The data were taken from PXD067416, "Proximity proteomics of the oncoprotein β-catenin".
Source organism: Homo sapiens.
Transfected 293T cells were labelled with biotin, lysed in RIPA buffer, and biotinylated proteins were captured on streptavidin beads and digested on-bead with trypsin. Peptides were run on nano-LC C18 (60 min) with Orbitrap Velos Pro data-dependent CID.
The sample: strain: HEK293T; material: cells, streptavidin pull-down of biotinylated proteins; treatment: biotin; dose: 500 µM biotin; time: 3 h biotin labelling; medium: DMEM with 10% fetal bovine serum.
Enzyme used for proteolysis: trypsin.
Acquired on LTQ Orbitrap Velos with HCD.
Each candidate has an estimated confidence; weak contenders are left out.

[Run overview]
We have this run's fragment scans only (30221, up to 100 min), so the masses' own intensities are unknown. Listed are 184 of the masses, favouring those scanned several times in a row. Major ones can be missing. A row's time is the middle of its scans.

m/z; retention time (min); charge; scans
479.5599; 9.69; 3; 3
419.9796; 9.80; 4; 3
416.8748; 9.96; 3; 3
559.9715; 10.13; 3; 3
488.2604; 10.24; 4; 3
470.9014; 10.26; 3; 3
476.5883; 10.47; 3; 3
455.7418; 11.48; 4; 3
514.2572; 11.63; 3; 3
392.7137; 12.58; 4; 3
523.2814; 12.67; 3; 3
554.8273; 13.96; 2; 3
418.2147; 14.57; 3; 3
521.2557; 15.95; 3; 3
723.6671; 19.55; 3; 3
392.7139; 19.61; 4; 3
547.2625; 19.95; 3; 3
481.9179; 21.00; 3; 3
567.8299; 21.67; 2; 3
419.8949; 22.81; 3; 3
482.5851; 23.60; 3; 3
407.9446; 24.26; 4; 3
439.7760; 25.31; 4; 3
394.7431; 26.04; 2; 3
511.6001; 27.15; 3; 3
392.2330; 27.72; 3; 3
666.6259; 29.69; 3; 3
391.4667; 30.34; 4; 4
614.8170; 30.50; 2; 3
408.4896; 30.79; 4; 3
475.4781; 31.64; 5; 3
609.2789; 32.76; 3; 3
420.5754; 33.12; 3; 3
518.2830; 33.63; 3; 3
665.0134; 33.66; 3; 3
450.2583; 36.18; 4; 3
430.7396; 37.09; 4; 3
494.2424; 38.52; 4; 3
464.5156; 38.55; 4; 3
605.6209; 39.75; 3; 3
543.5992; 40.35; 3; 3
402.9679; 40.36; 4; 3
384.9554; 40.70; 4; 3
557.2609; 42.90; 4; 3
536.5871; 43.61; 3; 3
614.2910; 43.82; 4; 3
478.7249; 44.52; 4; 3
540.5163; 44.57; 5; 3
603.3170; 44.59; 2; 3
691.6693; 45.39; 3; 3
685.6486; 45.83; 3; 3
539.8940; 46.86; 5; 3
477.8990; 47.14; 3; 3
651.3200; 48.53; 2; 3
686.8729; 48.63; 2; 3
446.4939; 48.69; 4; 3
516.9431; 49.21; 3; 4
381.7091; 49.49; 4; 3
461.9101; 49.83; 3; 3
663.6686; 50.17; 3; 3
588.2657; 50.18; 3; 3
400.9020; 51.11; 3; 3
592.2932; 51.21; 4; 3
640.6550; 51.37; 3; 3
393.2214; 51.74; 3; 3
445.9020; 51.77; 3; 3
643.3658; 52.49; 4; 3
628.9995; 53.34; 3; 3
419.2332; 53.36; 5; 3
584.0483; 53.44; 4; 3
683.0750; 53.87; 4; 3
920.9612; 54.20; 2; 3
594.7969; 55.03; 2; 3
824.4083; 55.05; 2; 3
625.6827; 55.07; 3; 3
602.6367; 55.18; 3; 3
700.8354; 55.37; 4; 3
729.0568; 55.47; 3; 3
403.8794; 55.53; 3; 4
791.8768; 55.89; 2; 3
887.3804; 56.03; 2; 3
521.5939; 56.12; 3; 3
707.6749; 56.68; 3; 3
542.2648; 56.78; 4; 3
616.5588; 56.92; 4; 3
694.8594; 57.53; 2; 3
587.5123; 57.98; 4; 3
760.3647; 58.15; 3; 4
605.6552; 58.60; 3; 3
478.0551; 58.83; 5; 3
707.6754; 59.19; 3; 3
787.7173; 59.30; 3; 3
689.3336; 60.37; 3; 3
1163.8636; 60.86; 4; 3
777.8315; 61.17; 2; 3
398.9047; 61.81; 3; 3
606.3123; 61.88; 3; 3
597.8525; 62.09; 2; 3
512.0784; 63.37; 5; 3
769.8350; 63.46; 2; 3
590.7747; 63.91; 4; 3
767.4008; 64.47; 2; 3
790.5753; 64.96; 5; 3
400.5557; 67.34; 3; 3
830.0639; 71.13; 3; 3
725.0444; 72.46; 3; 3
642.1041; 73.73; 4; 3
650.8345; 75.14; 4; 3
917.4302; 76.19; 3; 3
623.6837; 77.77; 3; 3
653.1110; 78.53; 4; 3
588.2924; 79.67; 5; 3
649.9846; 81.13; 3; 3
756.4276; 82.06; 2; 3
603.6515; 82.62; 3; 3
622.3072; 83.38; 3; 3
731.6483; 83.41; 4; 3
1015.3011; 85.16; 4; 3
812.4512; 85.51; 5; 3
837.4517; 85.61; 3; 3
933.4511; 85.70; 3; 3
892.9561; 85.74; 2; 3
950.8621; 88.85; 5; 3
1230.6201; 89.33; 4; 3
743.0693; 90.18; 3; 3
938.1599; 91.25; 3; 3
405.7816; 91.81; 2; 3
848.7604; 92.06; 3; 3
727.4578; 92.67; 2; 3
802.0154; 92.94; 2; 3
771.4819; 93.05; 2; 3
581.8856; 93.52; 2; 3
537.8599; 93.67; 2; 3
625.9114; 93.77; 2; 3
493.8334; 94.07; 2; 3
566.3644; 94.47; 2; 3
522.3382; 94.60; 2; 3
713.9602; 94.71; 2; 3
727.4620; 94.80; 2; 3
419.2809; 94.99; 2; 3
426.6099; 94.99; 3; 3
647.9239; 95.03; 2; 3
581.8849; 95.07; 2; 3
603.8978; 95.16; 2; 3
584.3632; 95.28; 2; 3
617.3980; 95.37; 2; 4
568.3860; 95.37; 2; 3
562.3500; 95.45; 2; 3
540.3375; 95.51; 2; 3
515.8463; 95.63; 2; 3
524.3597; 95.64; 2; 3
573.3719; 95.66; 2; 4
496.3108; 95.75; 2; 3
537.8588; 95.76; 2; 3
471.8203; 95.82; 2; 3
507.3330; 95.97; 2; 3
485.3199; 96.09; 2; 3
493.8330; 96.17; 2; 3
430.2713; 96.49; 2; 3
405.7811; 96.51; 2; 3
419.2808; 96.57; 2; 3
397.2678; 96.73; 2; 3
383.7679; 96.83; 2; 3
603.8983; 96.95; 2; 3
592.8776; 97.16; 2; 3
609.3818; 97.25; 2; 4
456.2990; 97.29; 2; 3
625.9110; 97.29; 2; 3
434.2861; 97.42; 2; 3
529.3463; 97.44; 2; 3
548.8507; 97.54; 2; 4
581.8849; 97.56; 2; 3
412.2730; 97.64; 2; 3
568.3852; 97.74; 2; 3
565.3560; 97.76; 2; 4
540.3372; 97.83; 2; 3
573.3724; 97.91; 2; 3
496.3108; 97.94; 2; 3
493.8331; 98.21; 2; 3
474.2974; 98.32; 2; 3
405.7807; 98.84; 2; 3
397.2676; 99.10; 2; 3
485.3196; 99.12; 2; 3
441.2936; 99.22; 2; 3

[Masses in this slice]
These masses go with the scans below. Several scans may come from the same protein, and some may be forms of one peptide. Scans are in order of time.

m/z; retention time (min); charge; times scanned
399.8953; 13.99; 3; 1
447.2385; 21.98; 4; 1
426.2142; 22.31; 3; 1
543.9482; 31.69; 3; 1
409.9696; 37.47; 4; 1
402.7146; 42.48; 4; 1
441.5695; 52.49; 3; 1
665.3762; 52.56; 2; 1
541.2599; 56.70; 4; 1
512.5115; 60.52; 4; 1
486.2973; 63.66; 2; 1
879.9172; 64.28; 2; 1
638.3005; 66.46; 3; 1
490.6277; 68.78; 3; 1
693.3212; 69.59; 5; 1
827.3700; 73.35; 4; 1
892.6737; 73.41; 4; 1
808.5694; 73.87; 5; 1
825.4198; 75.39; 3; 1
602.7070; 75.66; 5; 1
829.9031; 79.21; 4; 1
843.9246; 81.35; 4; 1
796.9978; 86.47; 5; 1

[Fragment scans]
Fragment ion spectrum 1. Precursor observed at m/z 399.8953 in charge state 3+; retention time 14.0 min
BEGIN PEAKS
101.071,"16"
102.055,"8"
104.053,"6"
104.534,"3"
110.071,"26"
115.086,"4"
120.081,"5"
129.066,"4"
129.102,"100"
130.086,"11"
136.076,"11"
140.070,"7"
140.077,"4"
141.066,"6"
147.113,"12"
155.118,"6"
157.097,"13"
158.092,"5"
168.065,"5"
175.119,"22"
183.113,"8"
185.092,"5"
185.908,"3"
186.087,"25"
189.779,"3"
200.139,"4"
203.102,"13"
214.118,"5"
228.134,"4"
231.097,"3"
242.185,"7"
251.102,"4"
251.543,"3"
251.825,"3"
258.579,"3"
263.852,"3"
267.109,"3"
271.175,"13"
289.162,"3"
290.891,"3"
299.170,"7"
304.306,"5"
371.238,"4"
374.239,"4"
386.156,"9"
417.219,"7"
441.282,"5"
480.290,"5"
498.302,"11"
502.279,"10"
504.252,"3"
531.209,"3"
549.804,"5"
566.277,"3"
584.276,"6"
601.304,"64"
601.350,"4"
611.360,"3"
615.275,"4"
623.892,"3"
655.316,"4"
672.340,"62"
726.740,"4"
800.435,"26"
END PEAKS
Ion assignments:
y(1) +R	175.119
y(2) +N	289.162
y(3) +Q	417.219
y(4) +S	504.252
y(5) +P	601.304
y(6) +A	672.340
y(7) +K	800.435
y(11)++	549.804
b(2) +VG	157.097
b(3) +G	214.118
y(1)-NH3	158.092
y(5)-NH3	584.276
y(6)-NH3	655.316
a(2)	129.102
internal GA	129.066
internal PS	185.092
internal GGA	186.087
internal KA	200.139
internal LK	242.185
internal GGAL	299.170
immonium Q	101.071
Candidate sequences:
1. VGGALKAPSQNR | 0.99

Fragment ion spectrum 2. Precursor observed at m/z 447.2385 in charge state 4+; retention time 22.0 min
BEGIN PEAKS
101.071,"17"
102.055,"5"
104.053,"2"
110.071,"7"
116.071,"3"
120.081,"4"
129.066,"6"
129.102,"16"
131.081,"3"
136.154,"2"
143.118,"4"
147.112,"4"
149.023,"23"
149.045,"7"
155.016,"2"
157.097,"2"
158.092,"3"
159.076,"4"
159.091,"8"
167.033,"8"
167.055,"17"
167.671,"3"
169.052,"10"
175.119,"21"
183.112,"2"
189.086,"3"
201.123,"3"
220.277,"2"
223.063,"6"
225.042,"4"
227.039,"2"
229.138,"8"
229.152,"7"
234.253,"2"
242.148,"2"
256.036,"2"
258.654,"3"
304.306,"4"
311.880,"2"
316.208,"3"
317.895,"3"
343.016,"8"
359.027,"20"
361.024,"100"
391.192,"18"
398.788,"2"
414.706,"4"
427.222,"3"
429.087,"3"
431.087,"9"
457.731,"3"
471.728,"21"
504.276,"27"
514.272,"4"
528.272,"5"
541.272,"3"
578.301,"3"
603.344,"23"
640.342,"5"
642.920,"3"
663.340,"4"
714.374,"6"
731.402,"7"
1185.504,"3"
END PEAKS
Ion assignments:
y(1) +R	175.119
y(3) +SE	391.192
y(4) +L	504.276
y(5) +V	603.344
y(6) +Q	731.402
b(7)++	414.706
b(8)++ +N	471.728
b(9)++ +I	528.272
y(1)-NH3	158.092
y(6)-NH3	714.374
immonium Q	101.071
immonium E	102.055
Candidate sequences:
1. RRANENSNIQVLSER | 0.99

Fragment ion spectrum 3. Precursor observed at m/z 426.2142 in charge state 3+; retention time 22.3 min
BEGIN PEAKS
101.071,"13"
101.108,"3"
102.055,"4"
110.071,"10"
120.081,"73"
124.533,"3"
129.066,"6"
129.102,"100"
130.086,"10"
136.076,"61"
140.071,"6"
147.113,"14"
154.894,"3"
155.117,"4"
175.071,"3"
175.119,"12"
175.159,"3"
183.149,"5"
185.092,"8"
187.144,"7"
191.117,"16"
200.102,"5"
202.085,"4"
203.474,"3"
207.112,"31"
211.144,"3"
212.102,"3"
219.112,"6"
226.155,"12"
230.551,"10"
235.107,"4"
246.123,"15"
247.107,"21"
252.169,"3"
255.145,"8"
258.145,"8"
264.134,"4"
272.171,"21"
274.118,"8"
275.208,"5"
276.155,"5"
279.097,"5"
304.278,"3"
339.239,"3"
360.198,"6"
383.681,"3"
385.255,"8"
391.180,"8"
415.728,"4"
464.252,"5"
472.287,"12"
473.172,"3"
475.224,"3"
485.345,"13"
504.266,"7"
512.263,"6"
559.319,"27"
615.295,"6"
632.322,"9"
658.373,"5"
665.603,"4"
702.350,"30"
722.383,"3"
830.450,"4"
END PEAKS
Ion assignments:
y(1) +R	175.119
y(3) +NA	360.198
y(4) +D	475.224
y(7) +GGL	702.350
y(8) +K	830.450
y(8)++	415.728
y(9)++ +P	464.252
b(2) +AY	235.107
a(2)	207.112
immonium K	101.108
immonium Y	136.076
Candidate sequences:
1. AYDPKGGLDNAR | 0.99

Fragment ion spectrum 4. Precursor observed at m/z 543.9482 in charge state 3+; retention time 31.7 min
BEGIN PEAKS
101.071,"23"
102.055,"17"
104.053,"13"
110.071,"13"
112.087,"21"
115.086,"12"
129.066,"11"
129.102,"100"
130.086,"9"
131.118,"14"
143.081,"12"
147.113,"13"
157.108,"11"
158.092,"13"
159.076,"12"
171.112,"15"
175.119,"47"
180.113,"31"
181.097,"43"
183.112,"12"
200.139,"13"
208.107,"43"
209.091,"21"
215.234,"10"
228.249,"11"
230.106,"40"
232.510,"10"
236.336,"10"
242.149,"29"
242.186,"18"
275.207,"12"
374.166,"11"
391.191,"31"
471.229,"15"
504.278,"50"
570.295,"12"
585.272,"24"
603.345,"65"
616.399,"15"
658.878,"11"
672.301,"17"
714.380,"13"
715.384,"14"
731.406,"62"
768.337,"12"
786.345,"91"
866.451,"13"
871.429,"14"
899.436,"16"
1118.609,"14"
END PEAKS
Relative to scan 2, the neutral mass is about 156.10 Da lighter. The peaks in common include that scan's y(1), y(3), y(4), y(5) and y(6).
Ion assignments:
y(1) +R	175.119
y(3) +SE	391.191
y(4) +L	504.278
y(5) +V	603.345
y(6) +Q	731.406
b(4)	471.229
b(5) +N	585.272
b(6) +S	672.301
b(7) +N	786.345
b(8) +I	899.436
y(1)-H2O	157.108
y(1)-NH3	158.092
y(3)-NH3	374.166
y(6)-NH3	714.380
b(7)-H2O	768.337
internal IQ	242.149
immonium Q	101.071
immonium E	102.055
immonium R-NH3	112.087
Candidate sequences:
1. RANENSNIQVLSER | 0.99

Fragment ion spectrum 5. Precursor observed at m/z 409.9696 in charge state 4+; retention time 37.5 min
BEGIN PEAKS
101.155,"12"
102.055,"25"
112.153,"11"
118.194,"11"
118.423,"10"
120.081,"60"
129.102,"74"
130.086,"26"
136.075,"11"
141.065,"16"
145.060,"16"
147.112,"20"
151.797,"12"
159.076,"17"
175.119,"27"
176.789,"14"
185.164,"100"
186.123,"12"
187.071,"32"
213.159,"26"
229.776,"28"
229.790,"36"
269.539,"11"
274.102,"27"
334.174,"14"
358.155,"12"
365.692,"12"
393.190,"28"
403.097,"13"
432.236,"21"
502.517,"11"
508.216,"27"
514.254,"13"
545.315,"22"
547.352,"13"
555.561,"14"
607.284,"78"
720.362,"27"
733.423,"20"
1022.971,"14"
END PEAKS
Ion assignments: none made
Candidate sequences: unknown

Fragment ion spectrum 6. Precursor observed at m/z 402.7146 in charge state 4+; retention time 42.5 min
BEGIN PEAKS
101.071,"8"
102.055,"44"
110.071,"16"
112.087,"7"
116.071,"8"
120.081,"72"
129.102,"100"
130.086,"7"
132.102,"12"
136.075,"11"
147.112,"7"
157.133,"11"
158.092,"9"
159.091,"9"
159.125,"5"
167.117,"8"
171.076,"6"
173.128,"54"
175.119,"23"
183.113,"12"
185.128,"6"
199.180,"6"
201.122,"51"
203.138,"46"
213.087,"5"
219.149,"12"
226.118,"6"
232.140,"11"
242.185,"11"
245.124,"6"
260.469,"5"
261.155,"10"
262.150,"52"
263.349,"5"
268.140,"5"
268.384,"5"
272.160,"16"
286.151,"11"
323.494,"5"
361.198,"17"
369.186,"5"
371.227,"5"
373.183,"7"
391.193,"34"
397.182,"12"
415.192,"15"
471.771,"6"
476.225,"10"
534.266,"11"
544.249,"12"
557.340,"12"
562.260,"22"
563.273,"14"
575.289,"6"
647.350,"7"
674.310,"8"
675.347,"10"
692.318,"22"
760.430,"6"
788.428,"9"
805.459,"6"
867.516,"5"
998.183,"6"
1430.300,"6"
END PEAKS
Ion assignments:
y(1) +R	175.119
y(2) +S	262.150
y(3) +E	391.193
y(5) +AT	563.273
y(6) +E	692.318
b(2) +ER	286.151
b(3) +E	415.192
b(4) +F	562.260
b(5) +L	675.347
b(6) +L	788.428
y(1)-NH3	158.092
y(2)-NH3	245.124
y(3)-H2O	373.183
y(6)-H2O	674.310
b(2)-H2O	268.140
b(3)-H2O	397.182
b(4)-H2O	544.249
a(1)	102.055
a(4)	534.266
a(5)	647.350
a(6)	760.430
internal LKE	371.227
immonium R-NH3	112.087
immonium F	120.081
Candidate sequences:
1. EREFLLKEATESR | 0.99

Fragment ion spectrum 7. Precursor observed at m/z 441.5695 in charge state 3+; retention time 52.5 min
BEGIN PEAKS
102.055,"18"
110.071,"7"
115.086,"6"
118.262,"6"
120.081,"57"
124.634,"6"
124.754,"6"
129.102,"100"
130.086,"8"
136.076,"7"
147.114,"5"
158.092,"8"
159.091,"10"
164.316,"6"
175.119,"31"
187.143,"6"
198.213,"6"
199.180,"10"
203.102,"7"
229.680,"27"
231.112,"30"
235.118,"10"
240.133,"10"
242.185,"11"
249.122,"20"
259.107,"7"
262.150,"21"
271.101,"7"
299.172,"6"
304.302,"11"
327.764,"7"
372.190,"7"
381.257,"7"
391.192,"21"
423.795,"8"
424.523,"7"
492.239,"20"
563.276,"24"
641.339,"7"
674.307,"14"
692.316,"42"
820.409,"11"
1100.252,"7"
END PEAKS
Relative to scan 6, this peptide measures about 285.14 Da lighter. Shared peaks include that scan's y(1), y(2), y(3), y(5) and y(6).
Ion assignments:
y(1) +R	175.119
y(2) +S	262.150
y(3) +E	391.192
y(4) +T	492.239
y(5) +A	563.276
y(6) +E	692.316
y(7) +K	820.409
y(1)-NH3	158.092
y(6)-H2O	674.307
b(2)-H2O	259.107
b(3)-H2O	372.190
a(1)	102.055
a(2)	249.122
internal LK	242.185
immonium F	120.081
Candidate sequences:
1. EFLLKEATESR | 0.99

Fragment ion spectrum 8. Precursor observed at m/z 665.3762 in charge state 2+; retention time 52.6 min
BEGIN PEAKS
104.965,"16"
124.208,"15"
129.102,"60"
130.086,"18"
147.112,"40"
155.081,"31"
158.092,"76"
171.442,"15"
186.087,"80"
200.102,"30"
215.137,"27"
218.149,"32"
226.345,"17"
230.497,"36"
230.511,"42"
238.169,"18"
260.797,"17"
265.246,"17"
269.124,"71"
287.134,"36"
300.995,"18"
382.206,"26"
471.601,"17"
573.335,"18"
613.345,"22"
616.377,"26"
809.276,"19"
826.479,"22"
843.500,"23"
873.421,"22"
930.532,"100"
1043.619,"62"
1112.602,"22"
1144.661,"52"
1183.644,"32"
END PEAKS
Ion assignments:
y(1) +K	147.112
y(2) +A	218.149
y(5) +LRE	616.377
y(7) +QV	843.500
y(8) +S	930.532
y(9) +L	1043.619
y(10) +T	1144.661
b(2) +NA	186.087
b(3) +T	287.134
b(10)	1112.602
b(11) +A	1183.644
y(1)-H2O	129.102
y(1)-NH3	130.086
y(7)-NH3	826.479
b(3)-H2O	269.124
b(4)-H2O	382.206
a(2)	158.092
internal TL	215.137
Candidate sequences:
1. NATLSQVLREAK | 0.99

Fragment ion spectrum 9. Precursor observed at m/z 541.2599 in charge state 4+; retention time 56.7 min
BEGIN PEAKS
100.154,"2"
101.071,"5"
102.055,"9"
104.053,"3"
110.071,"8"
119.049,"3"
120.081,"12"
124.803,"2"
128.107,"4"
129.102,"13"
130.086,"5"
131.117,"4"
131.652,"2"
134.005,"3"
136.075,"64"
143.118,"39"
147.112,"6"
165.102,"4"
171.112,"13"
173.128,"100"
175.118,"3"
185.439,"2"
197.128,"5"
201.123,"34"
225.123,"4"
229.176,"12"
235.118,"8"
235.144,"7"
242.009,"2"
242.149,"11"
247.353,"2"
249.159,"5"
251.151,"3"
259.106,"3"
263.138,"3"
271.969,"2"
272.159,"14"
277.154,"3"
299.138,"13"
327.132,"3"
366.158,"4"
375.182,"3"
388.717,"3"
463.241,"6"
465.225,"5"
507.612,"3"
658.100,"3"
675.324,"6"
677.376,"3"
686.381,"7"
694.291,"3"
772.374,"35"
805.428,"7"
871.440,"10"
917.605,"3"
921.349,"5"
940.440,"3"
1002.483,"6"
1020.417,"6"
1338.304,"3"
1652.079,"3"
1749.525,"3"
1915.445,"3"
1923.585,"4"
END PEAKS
Ion assignments:
y(1) +R	175.118
y(3) +KC[Carbamidomethyl]	463.241
y(5) +PD	675.324
y(6) +P	772.374
y(7) +V	871.440
y(8) +M	1002.483
b(2) +SI	201.123
b(3) +A	272.159
a(2)	173.128
internal AV-CO	143.118
internal AV	171.112
internal VP	197.128
internal PH	235.118
internal VY-CO	235.144
internal VY	263.138
internal YY-CO	299.138
internal YY	327.132
internal PHM	366.158
internal PHMV	465.225
immonium M	104.053
immonium H	110.071
immonium Y	136.075
Candidate sequences:
1. SIAVYYDNPHMVPPDKC[Carbamidomethyl]R | 0.90

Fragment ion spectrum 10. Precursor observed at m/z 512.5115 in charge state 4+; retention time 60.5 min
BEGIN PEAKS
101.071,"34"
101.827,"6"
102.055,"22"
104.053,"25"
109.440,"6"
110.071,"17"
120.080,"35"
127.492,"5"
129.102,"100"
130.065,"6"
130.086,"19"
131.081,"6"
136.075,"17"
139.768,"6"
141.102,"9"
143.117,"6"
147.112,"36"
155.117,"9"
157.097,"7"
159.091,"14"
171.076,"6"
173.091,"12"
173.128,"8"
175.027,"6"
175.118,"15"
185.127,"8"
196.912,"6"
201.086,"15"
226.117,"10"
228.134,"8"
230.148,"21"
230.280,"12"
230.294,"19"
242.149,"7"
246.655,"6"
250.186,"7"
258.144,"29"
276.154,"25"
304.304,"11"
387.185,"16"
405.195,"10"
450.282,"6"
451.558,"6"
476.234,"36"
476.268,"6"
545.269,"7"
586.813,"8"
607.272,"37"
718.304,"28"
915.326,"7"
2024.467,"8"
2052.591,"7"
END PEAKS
Ion assignments:
y(1) +K	147.112
y(2) +E	276.154
y(3) +E	405.195
y(4) +A	476.234
y(5) +M	607.272
b(2) +TK	230.148
b(4) +WE	545.269
b(6)++ +NN	387.185
y(1)-H2O	129.102
y(1)-NH3	130.086
y(2)-H2O	258.144
y(6)-NH3	718.304
immonium Q	101.071
immonium E	102.055
immonium M	104.053
immonium W	159.091
Candidate sequences:
1. TKWENNNKALLQMAEEK | 0.99

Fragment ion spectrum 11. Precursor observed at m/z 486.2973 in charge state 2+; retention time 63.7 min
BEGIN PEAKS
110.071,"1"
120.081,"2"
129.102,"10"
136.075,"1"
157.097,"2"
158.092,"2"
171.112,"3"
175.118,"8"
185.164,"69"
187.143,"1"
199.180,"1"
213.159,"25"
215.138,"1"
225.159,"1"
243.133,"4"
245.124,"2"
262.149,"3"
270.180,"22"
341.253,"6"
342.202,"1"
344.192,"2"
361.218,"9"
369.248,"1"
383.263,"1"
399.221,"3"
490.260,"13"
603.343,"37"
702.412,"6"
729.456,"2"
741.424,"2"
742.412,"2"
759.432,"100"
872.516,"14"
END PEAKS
Ion assignments:
y(1) +R	175.118
y(2) +S	262.149
y(3) +V	361.218
y(4) +E	490.260
y(5) +L	603.343
y(6) +V	702.412
y(7) +G	759.432
y(8) +L	872.516
b(2) +VL	213.159
b(3) +G	270.180
b(4) +V	369.248
y(1)-NH3	158.092
y(2)-NH3	245.124
y(3)-NH3	344.192
y(7)-H2O	741.424
y(7)-NH3	742.412
a(2)	185.164
a(4)	341.253
internal GV-CO	129.102
internal GV	157.097
internal LG	171.112
internal LE-CO	215.138
internal LE	243.133
internal VLE	342.202
internal LGVL	383.263
internal GVLE	399.221
Candidate sequences:
1. VLGVLEVSR | 0.99

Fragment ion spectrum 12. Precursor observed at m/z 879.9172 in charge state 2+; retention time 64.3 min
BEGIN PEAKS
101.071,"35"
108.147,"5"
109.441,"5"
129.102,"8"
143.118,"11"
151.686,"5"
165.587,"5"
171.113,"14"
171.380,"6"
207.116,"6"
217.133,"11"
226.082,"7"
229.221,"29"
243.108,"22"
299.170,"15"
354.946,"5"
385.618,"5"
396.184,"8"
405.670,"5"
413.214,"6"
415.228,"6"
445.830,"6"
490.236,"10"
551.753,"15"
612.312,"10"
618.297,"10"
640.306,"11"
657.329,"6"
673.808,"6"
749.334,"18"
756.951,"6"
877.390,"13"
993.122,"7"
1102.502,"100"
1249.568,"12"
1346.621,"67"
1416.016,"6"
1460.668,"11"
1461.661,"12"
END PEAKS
Ion assignments:
y(4)	490.236
y(5) +Q	618.297
y(6) +M	749.334
y(7) +Q	877.390
y(9) +PQ	1102.502
y(9)++	551.753
y(10) +F	1249.568
y(11) +P	1346.621
y(11)++	673.808
y(12) +N	1460.668
b(2) +GL	171.113
b(3) +Q	299.170
b(4) +N	413.214
b(6) +PF	657.329
b(4)-NH3	396.184
b(6)-NH3	640.306
a(2)	143.118
internal QN	243.108
immonium Q	101.071
y(12) iso1	1461.661
Candidate sequences:
1. GLQNPFPQQMQNNSR | 0.99

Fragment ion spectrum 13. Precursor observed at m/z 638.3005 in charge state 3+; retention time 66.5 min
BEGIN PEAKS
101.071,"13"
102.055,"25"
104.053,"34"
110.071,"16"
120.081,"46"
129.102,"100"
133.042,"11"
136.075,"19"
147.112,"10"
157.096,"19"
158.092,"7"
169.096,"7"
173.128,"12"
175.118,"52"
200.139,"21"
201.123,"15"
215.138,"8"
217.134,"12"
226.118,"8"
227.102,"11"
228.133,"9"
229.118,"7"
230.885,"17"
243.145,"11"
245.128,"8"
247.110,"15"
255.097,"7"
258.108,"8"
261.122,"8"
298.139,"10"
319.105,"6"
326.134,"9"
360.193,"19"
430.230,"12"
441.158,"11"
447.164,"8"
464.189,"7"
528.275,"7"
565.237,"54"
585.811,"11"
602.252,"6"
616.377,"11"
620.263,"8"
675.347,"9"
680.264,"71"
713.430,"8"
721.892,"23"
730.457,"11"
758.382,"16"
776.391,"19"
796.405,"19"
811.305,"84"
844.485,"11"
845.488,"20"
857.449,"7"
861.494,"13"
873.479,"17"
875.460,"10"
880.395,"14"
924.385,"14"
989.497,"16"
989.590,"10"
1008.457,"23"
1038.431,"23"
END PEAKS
Ion assignments:
y(1) +R	175.118
y(3) +C[Carbamidomethyl]E	464.189
y(4) +T	565.237
y(5) +D	680.264
y(6) +M	811.305
y(7) +I	924.385
y(8) +N	1038.431
b(2) +GV	157.096
b(5) +NKE	528.275
b(6) +F	675.347
b(7) +T	776.391
b(8) +V	875.460
b(9) +N	989.497
y(1)-NH3	158.092
y(3)-NH3	447.164
b(7)-H2O	758.382
b(8)-H2O	857.449
a(2)	129.102
a(3)	243.145
internal TV-CO	173.128
internal NI-CO	200.139
internal TV	201.123
internal NI	228.133
immonium E	102.055
immonium M	104.053
immonium F	120.081
immonium C(cam)	133.042
Candidate sequences:
1. GVNKEFTVNIMDTC[Carbamidomethyl]ER | 0.99

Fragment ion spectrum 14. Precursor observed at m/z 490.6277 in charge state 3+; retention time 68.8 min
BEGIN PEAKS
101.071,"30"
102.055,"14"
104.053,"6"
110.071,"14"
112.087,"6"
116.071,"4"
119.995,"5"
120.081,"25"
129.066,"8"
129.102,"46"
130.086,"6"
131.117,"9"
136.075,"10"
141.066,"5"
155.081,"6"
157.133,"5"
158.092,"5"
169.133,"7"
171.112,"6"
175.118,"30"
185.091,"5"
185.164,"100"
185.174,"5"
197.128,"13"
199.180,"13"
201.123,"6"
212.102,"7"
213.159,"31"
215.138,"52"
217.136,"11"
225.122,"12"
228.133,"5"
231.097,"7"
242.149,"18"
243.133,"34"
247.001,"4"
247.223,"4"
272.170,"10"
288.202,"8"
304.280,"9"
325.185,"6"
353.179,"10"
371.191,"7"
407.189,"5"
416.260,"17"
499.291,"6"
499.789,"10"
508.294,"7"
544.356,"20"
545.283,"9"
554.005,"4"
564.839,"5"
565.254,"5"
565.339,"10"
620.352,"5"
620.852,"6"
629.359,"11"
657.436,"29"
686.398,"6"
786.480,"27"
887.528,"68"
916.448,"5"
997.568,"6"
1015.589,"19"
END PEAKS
Ion assignments:
y(1) +R	175.118
y(2) +L	288.202
y(3) +Q	416.260
y(4) +K	544.356
y(5) +L	657.436
y(6) +E	786.480
y(7) +T	887.528
y(8) +Q	1015.589
y(8)++	508.294
y(9)++ +L	564.839
y(10)++ +E	629.359
b(2) +VL	213.159
y(1)-NH3	158.092
y(8)-H2O	997.568
y(8)-H2O++	499.291
y(10)-H2O++	620.352
y(10)-NH3++	620.852
a(2)	185.164
internal LE-CO	215.138
internal LE-H2O	225.122
internal TE	231.097
internal LQ	242.149
internal LE	243.133
internal ELQ-H2O	353.179
internal ELQ	371.191
immonium Q	101.071
immonium E	102.055
immonium R-NH3	112.087
Candidate sequences:
1. VLELQTELKQLR | 0.99

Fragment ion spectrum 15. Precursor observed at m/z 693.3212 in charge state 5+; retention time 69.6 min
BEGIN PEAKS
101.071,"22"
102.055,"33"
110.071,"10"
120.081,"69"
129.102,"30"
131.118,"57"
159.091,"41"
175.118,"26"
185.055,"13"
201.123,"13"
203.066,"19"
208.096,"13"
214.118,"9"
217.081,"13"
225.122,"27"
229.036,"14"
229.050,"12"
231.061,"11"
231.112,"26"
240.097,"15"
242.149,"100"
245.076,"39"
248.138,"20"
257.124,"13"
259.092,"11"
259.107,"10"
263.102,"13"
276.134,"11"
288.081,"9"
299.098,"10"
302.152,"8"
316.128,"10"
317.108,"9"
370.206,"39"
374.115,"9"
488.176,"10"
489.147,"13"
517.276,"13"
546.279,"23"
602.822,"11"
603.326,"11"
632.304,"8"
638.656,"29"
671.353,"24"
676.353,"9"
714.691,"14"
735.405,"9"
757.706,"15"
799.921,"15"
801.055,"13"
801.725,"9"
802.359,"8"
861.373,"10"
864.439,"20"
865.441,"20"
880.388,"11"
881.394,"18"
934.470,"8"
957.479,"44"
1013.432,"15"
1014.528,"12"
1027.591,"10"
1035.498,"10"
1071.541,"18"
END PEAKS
Ion assignments:
y(1) +R	175.118
y(9)++	546.279
y(10)++ +I	602.822
y(11)++ +H	671.353
y(12)++ +K	735.405
y(13)++ +E	799.921
y(14)++ +E	864.439
y(15)++ +W	957.479
y(15)+++	638.656
y(16)+++ +I	676.353
y(17)++ +D	1071.541
y(17)+++	714.691
y(18)+++ +E	757.706
b(2) +IQ	242.149
b(3) +Q	370.206
b(4) +F	517.276
b(5) +D	632.304
b(8) +DGG	861.373
b(2)-NH3	225.122
internal SD-H2O	185.055
internal SD	203.066
internal ES	217.081
internal DD	231.061
internal DE	245.076
internal QF-CO	248.138
internal QQ	257.124
internal EE	259.092
internal FD	263.102
internal QF	276.134
internal DDG	288.081
internal WE	316.128
internal DGGS	317.108
internal DEE	374.115
internal DEED	489.147
immonium Q	101.071
immonium E	102.055
immonium H	110.071
immonium F	120.081
immonium W	159.091
y(10)++ iso1	603.326
Candidate sequences:
1. IQQFDDGGSDEEDIWEEKHIAFTPESQRR | 0.99

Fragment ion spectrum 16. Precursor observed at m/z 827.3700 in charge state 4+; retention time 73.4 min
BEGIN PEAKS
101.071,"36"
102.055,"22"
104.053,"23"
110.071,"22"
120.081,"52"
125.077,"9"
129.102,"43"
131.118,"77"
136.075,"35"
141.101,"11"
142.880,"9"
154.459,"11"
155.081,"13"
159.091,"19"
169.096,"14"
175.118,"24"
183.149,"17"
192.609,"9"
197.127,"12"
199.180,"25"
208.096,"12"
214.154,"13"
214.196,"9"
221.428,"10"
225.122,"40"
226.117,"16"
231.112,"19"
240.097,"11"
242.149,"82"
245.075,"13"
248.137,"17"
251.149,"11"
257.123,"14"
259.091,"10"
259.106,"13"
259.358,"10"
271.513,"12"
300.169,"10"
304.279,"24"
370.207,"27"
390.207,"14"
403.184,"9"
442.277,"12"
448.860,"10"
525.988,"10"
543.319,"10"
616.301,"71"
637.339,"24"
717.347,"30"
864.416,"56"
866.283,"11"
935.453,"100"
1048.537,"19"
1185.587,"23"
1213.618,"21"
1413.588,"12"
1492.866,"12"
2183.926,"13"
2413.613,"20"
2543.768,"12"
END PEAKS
Relative to scan 15, the neutral mass is about 156.12 Da lighter. The peaks in common include scan 15's b(2), b(3) and y(1).
Ion assignments:
y(1) +R	175.118
y(3) +SQ	390.207
y(5) +PE	616.301
y(6) +T	717.347
y(7) +F	864.416
y(8) +A	935.453
y(9) +I	1048.537
y(10) +H	1185.587
b(2) +IQ	242.149
b(3) +Q	370.207
b(2)-NH3	225.122
a(2)	214.154
internal DE	245.075
internal HI	251.149
internal QQ	257.123
internal EE	259.091
internal IW	300.169
immonium Q	101.071
immonium E	102.055
immonium H	110.071
immonium F	120.081
immonium W	159.091
Candidate sequences:
1. IQQFDDGGSDEEDIWEEKHIAFTPESQR | 0.90

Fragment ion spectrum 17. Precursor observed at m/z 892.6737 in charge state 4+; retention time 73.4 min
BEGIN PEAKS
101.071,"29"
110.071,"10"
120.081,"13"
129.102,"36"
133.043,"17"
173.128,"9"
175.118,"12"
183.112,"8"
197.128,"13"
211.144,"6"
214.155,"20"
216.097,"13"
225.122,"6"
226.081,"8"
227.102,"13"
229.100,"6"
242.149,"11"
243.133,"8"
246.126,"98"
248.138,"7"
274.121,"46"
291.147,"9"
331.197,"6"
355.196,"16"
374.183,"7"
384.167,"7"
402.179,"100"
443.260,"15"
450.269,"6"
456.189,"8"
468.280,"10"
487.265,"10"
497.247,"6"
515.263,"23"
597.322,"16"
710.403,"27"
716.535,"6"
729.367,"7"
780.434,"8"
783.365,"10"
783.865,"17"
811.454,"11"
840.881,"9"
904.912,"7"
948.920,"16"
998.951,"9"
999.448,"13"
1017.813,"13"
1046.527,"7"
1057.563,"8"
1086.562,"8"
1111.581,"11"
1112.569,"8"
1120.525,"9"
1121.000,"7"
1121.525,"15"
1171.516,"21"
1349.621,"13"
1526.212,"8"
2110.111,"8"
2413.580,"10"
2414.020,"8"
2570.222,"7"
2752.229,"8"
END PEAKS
Ion assignments:
y(1) +R	175.118
y(5)++	355.196
y(12)++	783.365
y(13)++ +N[Deamidated]	840.881
y(15)++ +SE	948.920
y(16)++ +T	999.448
y(18)++ +NE	1121.000
y(19)++ +T	1171.516
y(25)++	1526.212
y(25)+++	1017.813
b(2) +C[Carbamidomethyl]L	274.121
b(3) +Q	402.179
b(4) +I	515.263
b(9)	1111.581
y(10)-H2O	1349.621
b(3)-H2O	384.167
b(4)-H2O	497.247
a(1)	133.043
a(2)	246.126
a(3)	374.183
internal IP	211.144
internal LQ-CO	214.155
internal TN	216.097
internal LE-H2O	225.122
internal PE	227.102
internal LQ	242.149
internal LE	243.133
internal IPEK	468.280
internal PEKLE	597.322
immonium Q	101.071
y(12)++ iso1	783.865
Candidate sequences:
1. C[Carbamidomethyl]LQIPEKLELTNETSEN[Deamidated]PTQSPWC[Carbamidomethyl]SQYRR selected as M+2 | 0.65
2. C[Carbamidomethyl]LQIPEKLELTNETSENPTQ[Deamidated]SPWC[Carbamidomethyl]SQYRR selected as M+2 | 0.10
3. C[Carbamidomethyl]LQIPEKLELTNETSENPTQSPWC[Carbamidomethyl]SQ[Deamidated]YRR selected as M+2 | 0.10

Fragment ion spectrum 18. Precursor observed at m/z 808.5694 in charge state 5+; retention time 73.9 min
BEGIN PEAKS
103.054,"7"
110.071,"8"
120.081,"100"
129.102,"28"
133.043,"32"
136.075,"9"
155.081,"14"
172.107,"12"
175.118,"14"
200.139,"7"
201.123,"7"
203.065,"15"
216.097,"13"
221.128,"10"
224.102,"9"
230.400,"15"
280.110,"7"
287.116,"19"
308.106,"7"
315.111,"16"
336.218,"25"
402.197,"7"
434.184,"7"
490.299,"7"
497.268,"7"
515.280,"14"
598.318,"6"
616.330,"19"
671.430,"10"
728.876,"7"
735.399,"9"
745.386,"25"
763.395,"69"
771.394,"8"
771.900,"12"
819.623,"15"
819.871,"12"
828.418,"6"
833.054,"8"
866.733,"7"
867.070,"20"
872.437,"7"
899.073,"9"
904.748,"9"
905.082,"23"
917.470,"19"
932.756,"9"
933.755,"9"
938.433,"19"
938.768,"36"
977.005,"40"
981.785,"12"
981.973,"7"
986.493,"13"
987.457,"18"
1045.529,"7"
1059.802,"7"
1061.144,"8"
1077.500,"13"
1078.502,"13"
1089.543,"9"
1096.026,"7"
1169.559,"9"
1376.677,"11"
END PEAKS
Ion assignments:
y(1) +R	175.118
y(6)	671.430
y(6)++	336.218
y(14)++	771.394
y(15)++ +N	828.418
y(18)++ +PLS	977.005
y(19)++ +H	1045.529
y(22)+++ +C[Carbamidomethyl]C[Carbamidomethyl]S	833.054
y(23)+++ +T	866.733
y(24)+++ +N	904.748
y(25)+++ +T	938.433
y(26)+++ +F	987.457
y(28)+++ +GC[Carbamidomethyl]	1059.802
b(2) +SD	203.065
b(4) +AK	402.197
b(5) +I	515.280
b(6) +T	616.330
b(7) +F	763.395
b(9) +PG	917.470
b(10) +C[Carbamidomethyl]	1077.500
b(5)-H2O	497.268
b(6)-H2O	598.318
b(7)-H2O	745.386
a(7)	735.399
internal PG	155.081
internal AK	200.139
internal LS	201.123
internal TN	216.097
internal C[Carbamidomethyl]F-CO	280.110
internal C[Carbamidomethyl]F	308.106
internal PGC[Carbamidomethyl]	315.111
internal KITF	490.299
immonium H	110.071
immonium F	120.081
immonium C(cam)	133.043
y(14)++ iso1	771.900
y(23)+++ iso1	867.070
y(24)+++ iso1	905.082
y(25)+++ iso1	938.768
b(10) iso1	1078.502
Candidate sequences:
1. SDAKITFPGC[Carbamidomethyl]FTNTC[Carbamidomethyl]C[Carbamidomethyl]SHPLSNPAELEESDALGVRR selected as M+2 | 0.50
2. SDAKITFPGC[Carbamidomethyl]FTN[Deamidated]TC[Carbamidomethyl]C[Carbamidomethyl]SHPLSNPAELEESDALGVRR selected as M+1 | 0.50
The 1 Da shift has two readings: isotope or deamidation.

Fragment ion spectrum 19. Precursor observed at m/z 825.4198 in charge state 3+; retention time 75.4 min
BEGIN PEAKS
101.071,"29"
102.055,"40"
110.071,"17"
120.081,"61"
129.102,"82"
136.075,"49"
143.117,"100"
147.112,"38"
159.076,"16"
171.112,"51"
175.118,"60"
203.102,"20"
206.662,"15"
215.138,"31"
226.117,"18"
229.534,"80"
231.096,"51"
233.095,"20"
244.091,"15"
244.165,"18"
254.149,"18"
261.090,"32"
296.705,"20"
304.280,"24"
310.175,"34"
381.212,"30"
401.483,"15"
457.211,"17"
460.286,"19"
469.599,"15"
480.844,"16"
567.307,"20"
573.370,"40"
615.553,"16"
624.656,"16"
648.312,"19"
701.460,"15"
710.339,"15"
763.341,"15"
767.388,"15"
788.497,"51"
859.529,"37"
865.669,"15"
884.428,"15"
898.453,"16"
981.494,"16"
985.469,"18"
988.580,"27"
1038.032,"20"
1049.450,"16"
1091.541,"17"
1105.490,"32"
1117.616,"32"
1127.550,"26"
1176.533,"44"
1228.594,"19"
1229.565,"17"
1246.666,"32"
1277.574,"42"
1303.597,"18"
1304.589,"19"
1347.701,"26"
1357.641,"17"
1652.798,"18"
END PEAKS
Ion assignments:
y(1) +R	175.118
y(4) +TAL	460.286
y(5) +L	573.370
y(6) +K	701.460
y(7) +S	788.497
y(8) +A	859.529
y(9) +E	988.580
y(10) +E	1117.616
y(11) +E	1246.666
y(12) +T	1347.701
b(7)	884.428
b(8) +T	985.469
b(10) +AA	1127.550
b(11) +T	1228.594
b(12) +E	1357.641
immonium E	102.055
Candidate sequences:
1. SRLPWEDTAATEEEASKLTALR | 0.99

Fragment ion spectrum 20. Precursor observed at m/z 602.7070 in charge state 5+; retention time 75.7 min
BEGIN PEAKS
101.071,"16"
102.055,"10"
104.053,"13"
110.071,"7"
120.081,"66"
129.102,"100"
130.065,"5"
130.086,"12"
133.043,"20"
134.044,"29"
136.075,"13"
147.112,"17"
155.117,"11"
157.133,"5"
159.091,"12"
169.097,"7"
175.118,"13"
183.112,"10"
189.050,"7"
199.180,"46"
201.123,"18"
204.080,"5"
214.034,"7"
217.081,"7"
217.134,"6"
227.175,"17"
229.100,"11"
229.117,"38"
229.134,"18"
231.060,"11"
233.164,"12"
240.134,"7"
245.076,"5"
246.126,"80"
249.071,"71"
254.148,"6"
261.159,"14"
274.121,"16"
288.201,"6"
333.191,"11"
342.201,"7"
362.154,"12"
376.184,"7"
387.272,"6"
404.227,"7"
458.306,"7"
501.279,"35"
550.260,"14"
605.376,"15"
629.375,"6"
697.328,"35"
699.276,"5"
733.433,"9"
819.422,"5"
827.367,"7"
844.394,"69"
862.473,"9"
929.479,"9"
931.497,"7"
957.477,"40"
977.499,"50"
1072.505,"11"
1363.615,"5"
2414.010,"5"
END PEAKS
Ion assignments:
y(1) +K	147.112
y(2) +W	333.191
y(3) +A	404.227
y(4) +P	501.279
y(5) +K	629.375
y(8) +SSQ	931.497
b(2) +C[Carbamidomethyl]L	274.121
y(1)-H2O	129.102
y(1)-NH3	130.086
b(9)-NH3++	550.260
a(1)	133.043
a(2)	246.126
internal LLD	342.201
immonium Q	101.071
immonium E	102.055
immonium H	110.071
immonium F	120.081
immonium W	159.091
Candidate sequences:
1. C[Carbamidomethyl]LLDTFKHTDEEFLKQASSQKPAWK selected as M+2 | 0.85
2. another sequence or form | 0.15

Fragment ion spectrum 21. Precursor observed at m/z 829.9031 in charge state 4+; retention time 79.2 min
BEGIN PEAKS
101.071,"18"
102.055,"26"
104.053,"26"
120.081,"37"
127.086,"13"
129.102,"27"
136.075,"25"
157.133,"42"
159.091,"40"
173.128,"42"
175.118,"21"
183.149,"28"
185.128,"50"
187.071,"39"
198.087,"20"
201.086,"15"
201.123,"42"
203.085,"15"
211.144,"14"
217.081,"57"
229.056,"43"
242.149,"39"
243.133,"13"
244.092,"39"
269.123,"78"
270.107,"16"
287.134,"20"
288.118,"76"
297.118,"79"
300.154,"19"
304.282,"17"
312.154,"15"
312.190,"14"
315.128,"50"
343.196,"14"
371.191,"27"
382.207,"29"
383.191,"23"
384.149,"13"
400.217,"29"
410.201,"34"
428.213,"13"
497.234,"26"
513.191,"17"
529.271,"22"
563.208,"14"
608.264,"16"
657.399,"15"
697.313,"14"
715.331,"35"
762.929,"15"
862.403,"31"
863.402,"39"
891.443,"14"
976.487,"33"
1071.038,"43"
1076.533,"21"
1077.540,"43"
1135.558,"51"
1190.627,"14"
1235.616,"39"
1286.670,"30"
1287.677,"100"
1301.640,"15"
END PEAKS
Ion assignments:
y(1) +R	175.118
y(13)++	762.929
y(18)++	1071.038
y(19)++ +E	1135.558
y(21)++ +SL	1235.616
y(23)+++ +AM	891.443
b(2) +EG	187.071
b(3) +G	244.092
b(4) +A	315.128
b(5) +L	428.213
b(4)-H2O	297.118
b(5)-H2O	410.201
b(6)-H2O	497.234
b(8)-H2O	697.313
a(1)	102.055
a(4)	287.134
a(5)	400.217
internal GAL	242.149
internal SEA-H2O	270.107
internal SEA	288.118
internal LEG	300.154
immonium Q	101.071
immonium M	104.053
immonium W	159.091
Candidate sequences:
1. EGGALSEAMSLEGDEWELSKENVQPLRQGR selected as M+1 | 0.90

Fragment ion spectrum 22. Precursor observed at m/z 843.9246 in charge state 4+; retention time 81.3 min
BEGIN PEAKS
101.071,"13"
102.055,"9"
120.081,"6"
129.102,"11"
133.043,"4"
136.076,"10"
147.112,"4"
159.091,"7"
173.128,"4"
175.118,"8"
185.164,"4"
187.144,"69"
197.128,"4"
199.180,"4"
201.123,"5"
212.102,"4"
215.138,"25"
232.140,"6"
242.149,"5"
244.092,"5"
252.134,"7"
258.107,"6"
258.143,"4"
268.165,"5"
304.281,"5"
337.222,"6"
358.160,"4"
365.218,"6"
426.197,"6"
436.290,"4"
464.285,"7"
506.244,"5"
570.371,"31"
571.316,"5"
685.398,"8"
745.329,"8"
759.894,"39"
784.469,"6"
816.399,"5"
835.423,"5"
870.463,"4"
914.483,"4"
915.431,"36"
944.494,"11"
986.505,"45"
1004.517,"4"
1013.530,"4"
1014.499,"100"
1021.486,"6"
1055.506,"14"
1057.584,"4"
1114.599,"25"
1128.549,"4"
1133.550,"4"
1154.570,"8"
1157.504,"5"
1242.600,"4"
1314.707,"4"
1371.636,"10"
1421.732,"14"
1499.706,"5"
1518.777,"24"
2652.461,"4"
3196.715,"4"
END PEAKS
Ion assignments:
y(1) +R	175.118
y(2) +G	232.140
y(5) +PLK	570.371
y(6) +D	685.398
y(7) +V	784.469
y(8) +C[Carbamidomethyl]	944.494
y(9) +L	1057.584
y(10) +G	1114.599
y(12) +SI	1314.707
b(2) +TL	215.138
b(8)	870.463
b(10) +EE	1128.549
b(11) +N	1242.600
b(12) +E	1371.636
b(13) +Q	1499.706
b(2)-H2O	197.128
a(2)	187.144
internal DAA	258.107
internal SIG	258.143
internal LED	358.160
immonium Q	101.071
immonium E	102.055
immonium C(cam)	133.043
Candidate sequences:
1. TLEDAALREENEQLSNASSSIGLC[Carbamidomethyl]VDPLKGR | 0.99

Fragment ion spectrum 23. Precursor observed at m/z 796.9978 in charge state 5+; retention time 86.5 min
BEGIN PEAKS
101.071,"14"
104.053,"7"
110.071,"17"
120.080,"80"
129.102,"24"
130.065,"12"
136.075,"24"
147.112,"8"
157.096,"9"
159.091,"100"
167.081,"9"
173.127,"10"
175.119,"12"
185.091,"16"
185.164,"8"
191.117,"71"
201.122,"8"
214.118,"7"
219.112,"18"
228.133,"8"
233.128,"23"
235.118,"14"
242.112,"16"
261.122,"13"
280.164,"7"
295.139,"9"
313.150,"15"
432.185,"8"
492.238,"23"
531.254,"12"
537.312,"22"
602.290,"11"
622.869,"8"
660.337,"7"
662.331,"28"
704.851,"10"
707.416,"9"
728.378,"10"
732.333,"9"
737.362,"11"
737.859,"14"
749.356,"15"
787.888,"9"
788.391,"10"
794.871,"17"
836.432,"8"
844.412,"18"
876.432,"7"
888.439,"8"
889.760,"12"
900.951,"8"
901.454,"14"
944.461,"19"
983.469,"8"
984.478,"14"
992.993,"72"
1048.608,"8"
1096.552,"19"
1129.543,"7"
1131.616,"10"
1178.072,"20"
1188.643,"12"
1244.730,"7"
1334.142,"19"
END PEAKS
Ion assignments:
y(1) +R	175.119
y(5)	728.378
y(11)++	737.362
y(12)++ +D	794.871
y(13)++ +V	844.412
y(14)++ +L	900.951
y(15)++ +S	944.461
y(16)++ +P	992.993
y(16)+++	662.331
y(18)++ +SW	1129.543
y(19)++ +P	1178.072
y(23)++	1334.142
y(23)+++	889.760
b(2) +AF	219.112
b(7)	749.356
y(16)-NH3++	984.478
b(7)-NH3	732.333
a(2)	191.117
internal PS-CO	157.096
internal PS-H2O	167.081
internal SL-CO	173.127
internal PS	185.091
internal SL	201.122
internal NV	214.118
internal PY-CO	233.128
internal PH	235.118
internal PGS	242.112
internal PY	261.122
internal PGSA	313.150
internal PYGN	432.185
internal PYGNV	531.254
internal PYGNVA	602.290
immonium Q	101.071
immonium H	110.071
immonium F	120.080
immonium Y	136.075
immonium W	159.091
y(11)++ iso1	737.859
y(14)++ iso1	901.454
Candidate sequences:
1. AFPYGNVAFPHLPGSAPSWPSLVDTSKQWDYYARR | 0.90

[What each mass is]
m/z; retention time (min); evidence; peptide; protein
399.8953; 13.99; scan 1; VGGALKAPSQNR; BUB1B
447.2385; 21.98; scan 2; RRANENSNIQVLSER; FIP1L1
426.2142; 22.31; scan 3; AYDPKGGLDNAR; GLUL
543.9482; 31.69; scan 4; RANENSNIQVLSER; FIP1L1
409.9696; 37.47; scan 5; unknown; -
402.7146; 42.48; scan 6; EREFLLKEATESR; TXLNG
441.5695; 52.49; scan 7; EFLLKEATESR; TXLNG
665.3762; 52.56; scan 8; NATLSQVLREAK; FAM114A2
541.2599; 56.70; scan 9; SIAVYYDNPHMVPPDKC[Carbamidomethyl]R; TEX264
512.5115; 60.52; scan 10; TKWENNNKALLQMAEEK; TXLNG
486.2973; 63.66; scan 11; VLGVLEVSR; ILKAP
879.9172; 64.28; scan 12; GLQNPFPQQMQNNSR; BUB1B
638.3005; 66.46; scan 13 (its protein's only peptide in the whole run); GVNKEFTVNIMDTC[Carbamidomethyl]ER; DNAJA3 (rests on one peptide)
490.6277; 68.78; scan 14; VLELQTELKQLR; BICD2
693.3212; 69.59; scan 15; IQQFDDGGSDEEDIWEEKHIAFTPESQRR; PPP6R3
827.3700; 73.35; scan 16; IQQFDDGGSDEEDIWEEKHIAFTPESQR; PPP6R3
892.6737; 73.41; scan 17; C[Carbamidomethyl]LQIPEKLELTNETSEN[Deamidated]PTQSPWC[Carbamidomethyl]SQYRR selected as M+2 (uncertain); BUB1B
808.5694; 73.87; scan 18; SDAKITFPGC[Carbamidomethyl]FTNTC[Carbamidomethyl]C[Carbamidomethyl]SHPLSNPAELEESDALGVRR selected as M+2 (uncertain); IDI1
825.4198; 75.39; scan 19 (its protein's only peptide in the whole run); SRLPWEDTAATEEEASKLTALR; CCDC102A (rests on one peptide)
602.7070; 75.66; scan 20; C[Carbamidomethyl]LLDTFKHTDEEFLKQASSQKPAWK selected as M+2; ILKAP
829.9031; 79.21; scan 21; EGGALSEAMSLEGDEWELSKENVQPLRQGR selected as M+1; BUB1B
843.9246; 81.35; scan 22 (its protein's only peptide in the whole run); TLEDAALREENEQLSNASSSIGLC[Carbamidomethyl]VDPLKGR; SMYD4 (rests on one peptide)
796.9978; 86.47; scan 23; AFPYGNVAFPHLPGSAPSWPSLVDTSKQWDYYARR; FIP1L1

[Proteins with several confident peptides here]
- Scans 1, 12, 17 and 21: 4 peptides of Mitotic checkpoint serine/threonine-protein kinase BUB1 beta (BUB1B, O60566). These scans cover residues 7-36, 245-271 and 700-728 of its 1050 residues.
- Scans 2, 4 and 23: 3 peptides of Pre-mRNA 3'-end-processing factor FIP1 (FIP1L1, Q6UN15). These scans cover residues 330-344 and 423-457 of its 594 residues.
- Scans 6, 7 and 10: 3 peptides of Gamma-taxilin (TXLNG, Q9NUQ3). These scans cover residues 325-337 and 401-417 of its 528 residues.
- Scans 11 and 20: 2 peptides of Integrin-linked kinase-associated serine/threonine phosphatase 2C (ILKAP, Q9H0C8). These scans cover residues 190-214 and 283-291 of its 392 residues.
- Scans 15 and 16: 2 peptides of Serine/threonine-protein phosphatase 6 regulatory subunit 3 (PPP6R3, Q5H9R7). These scans cover residues 609-637 of its 873 residues.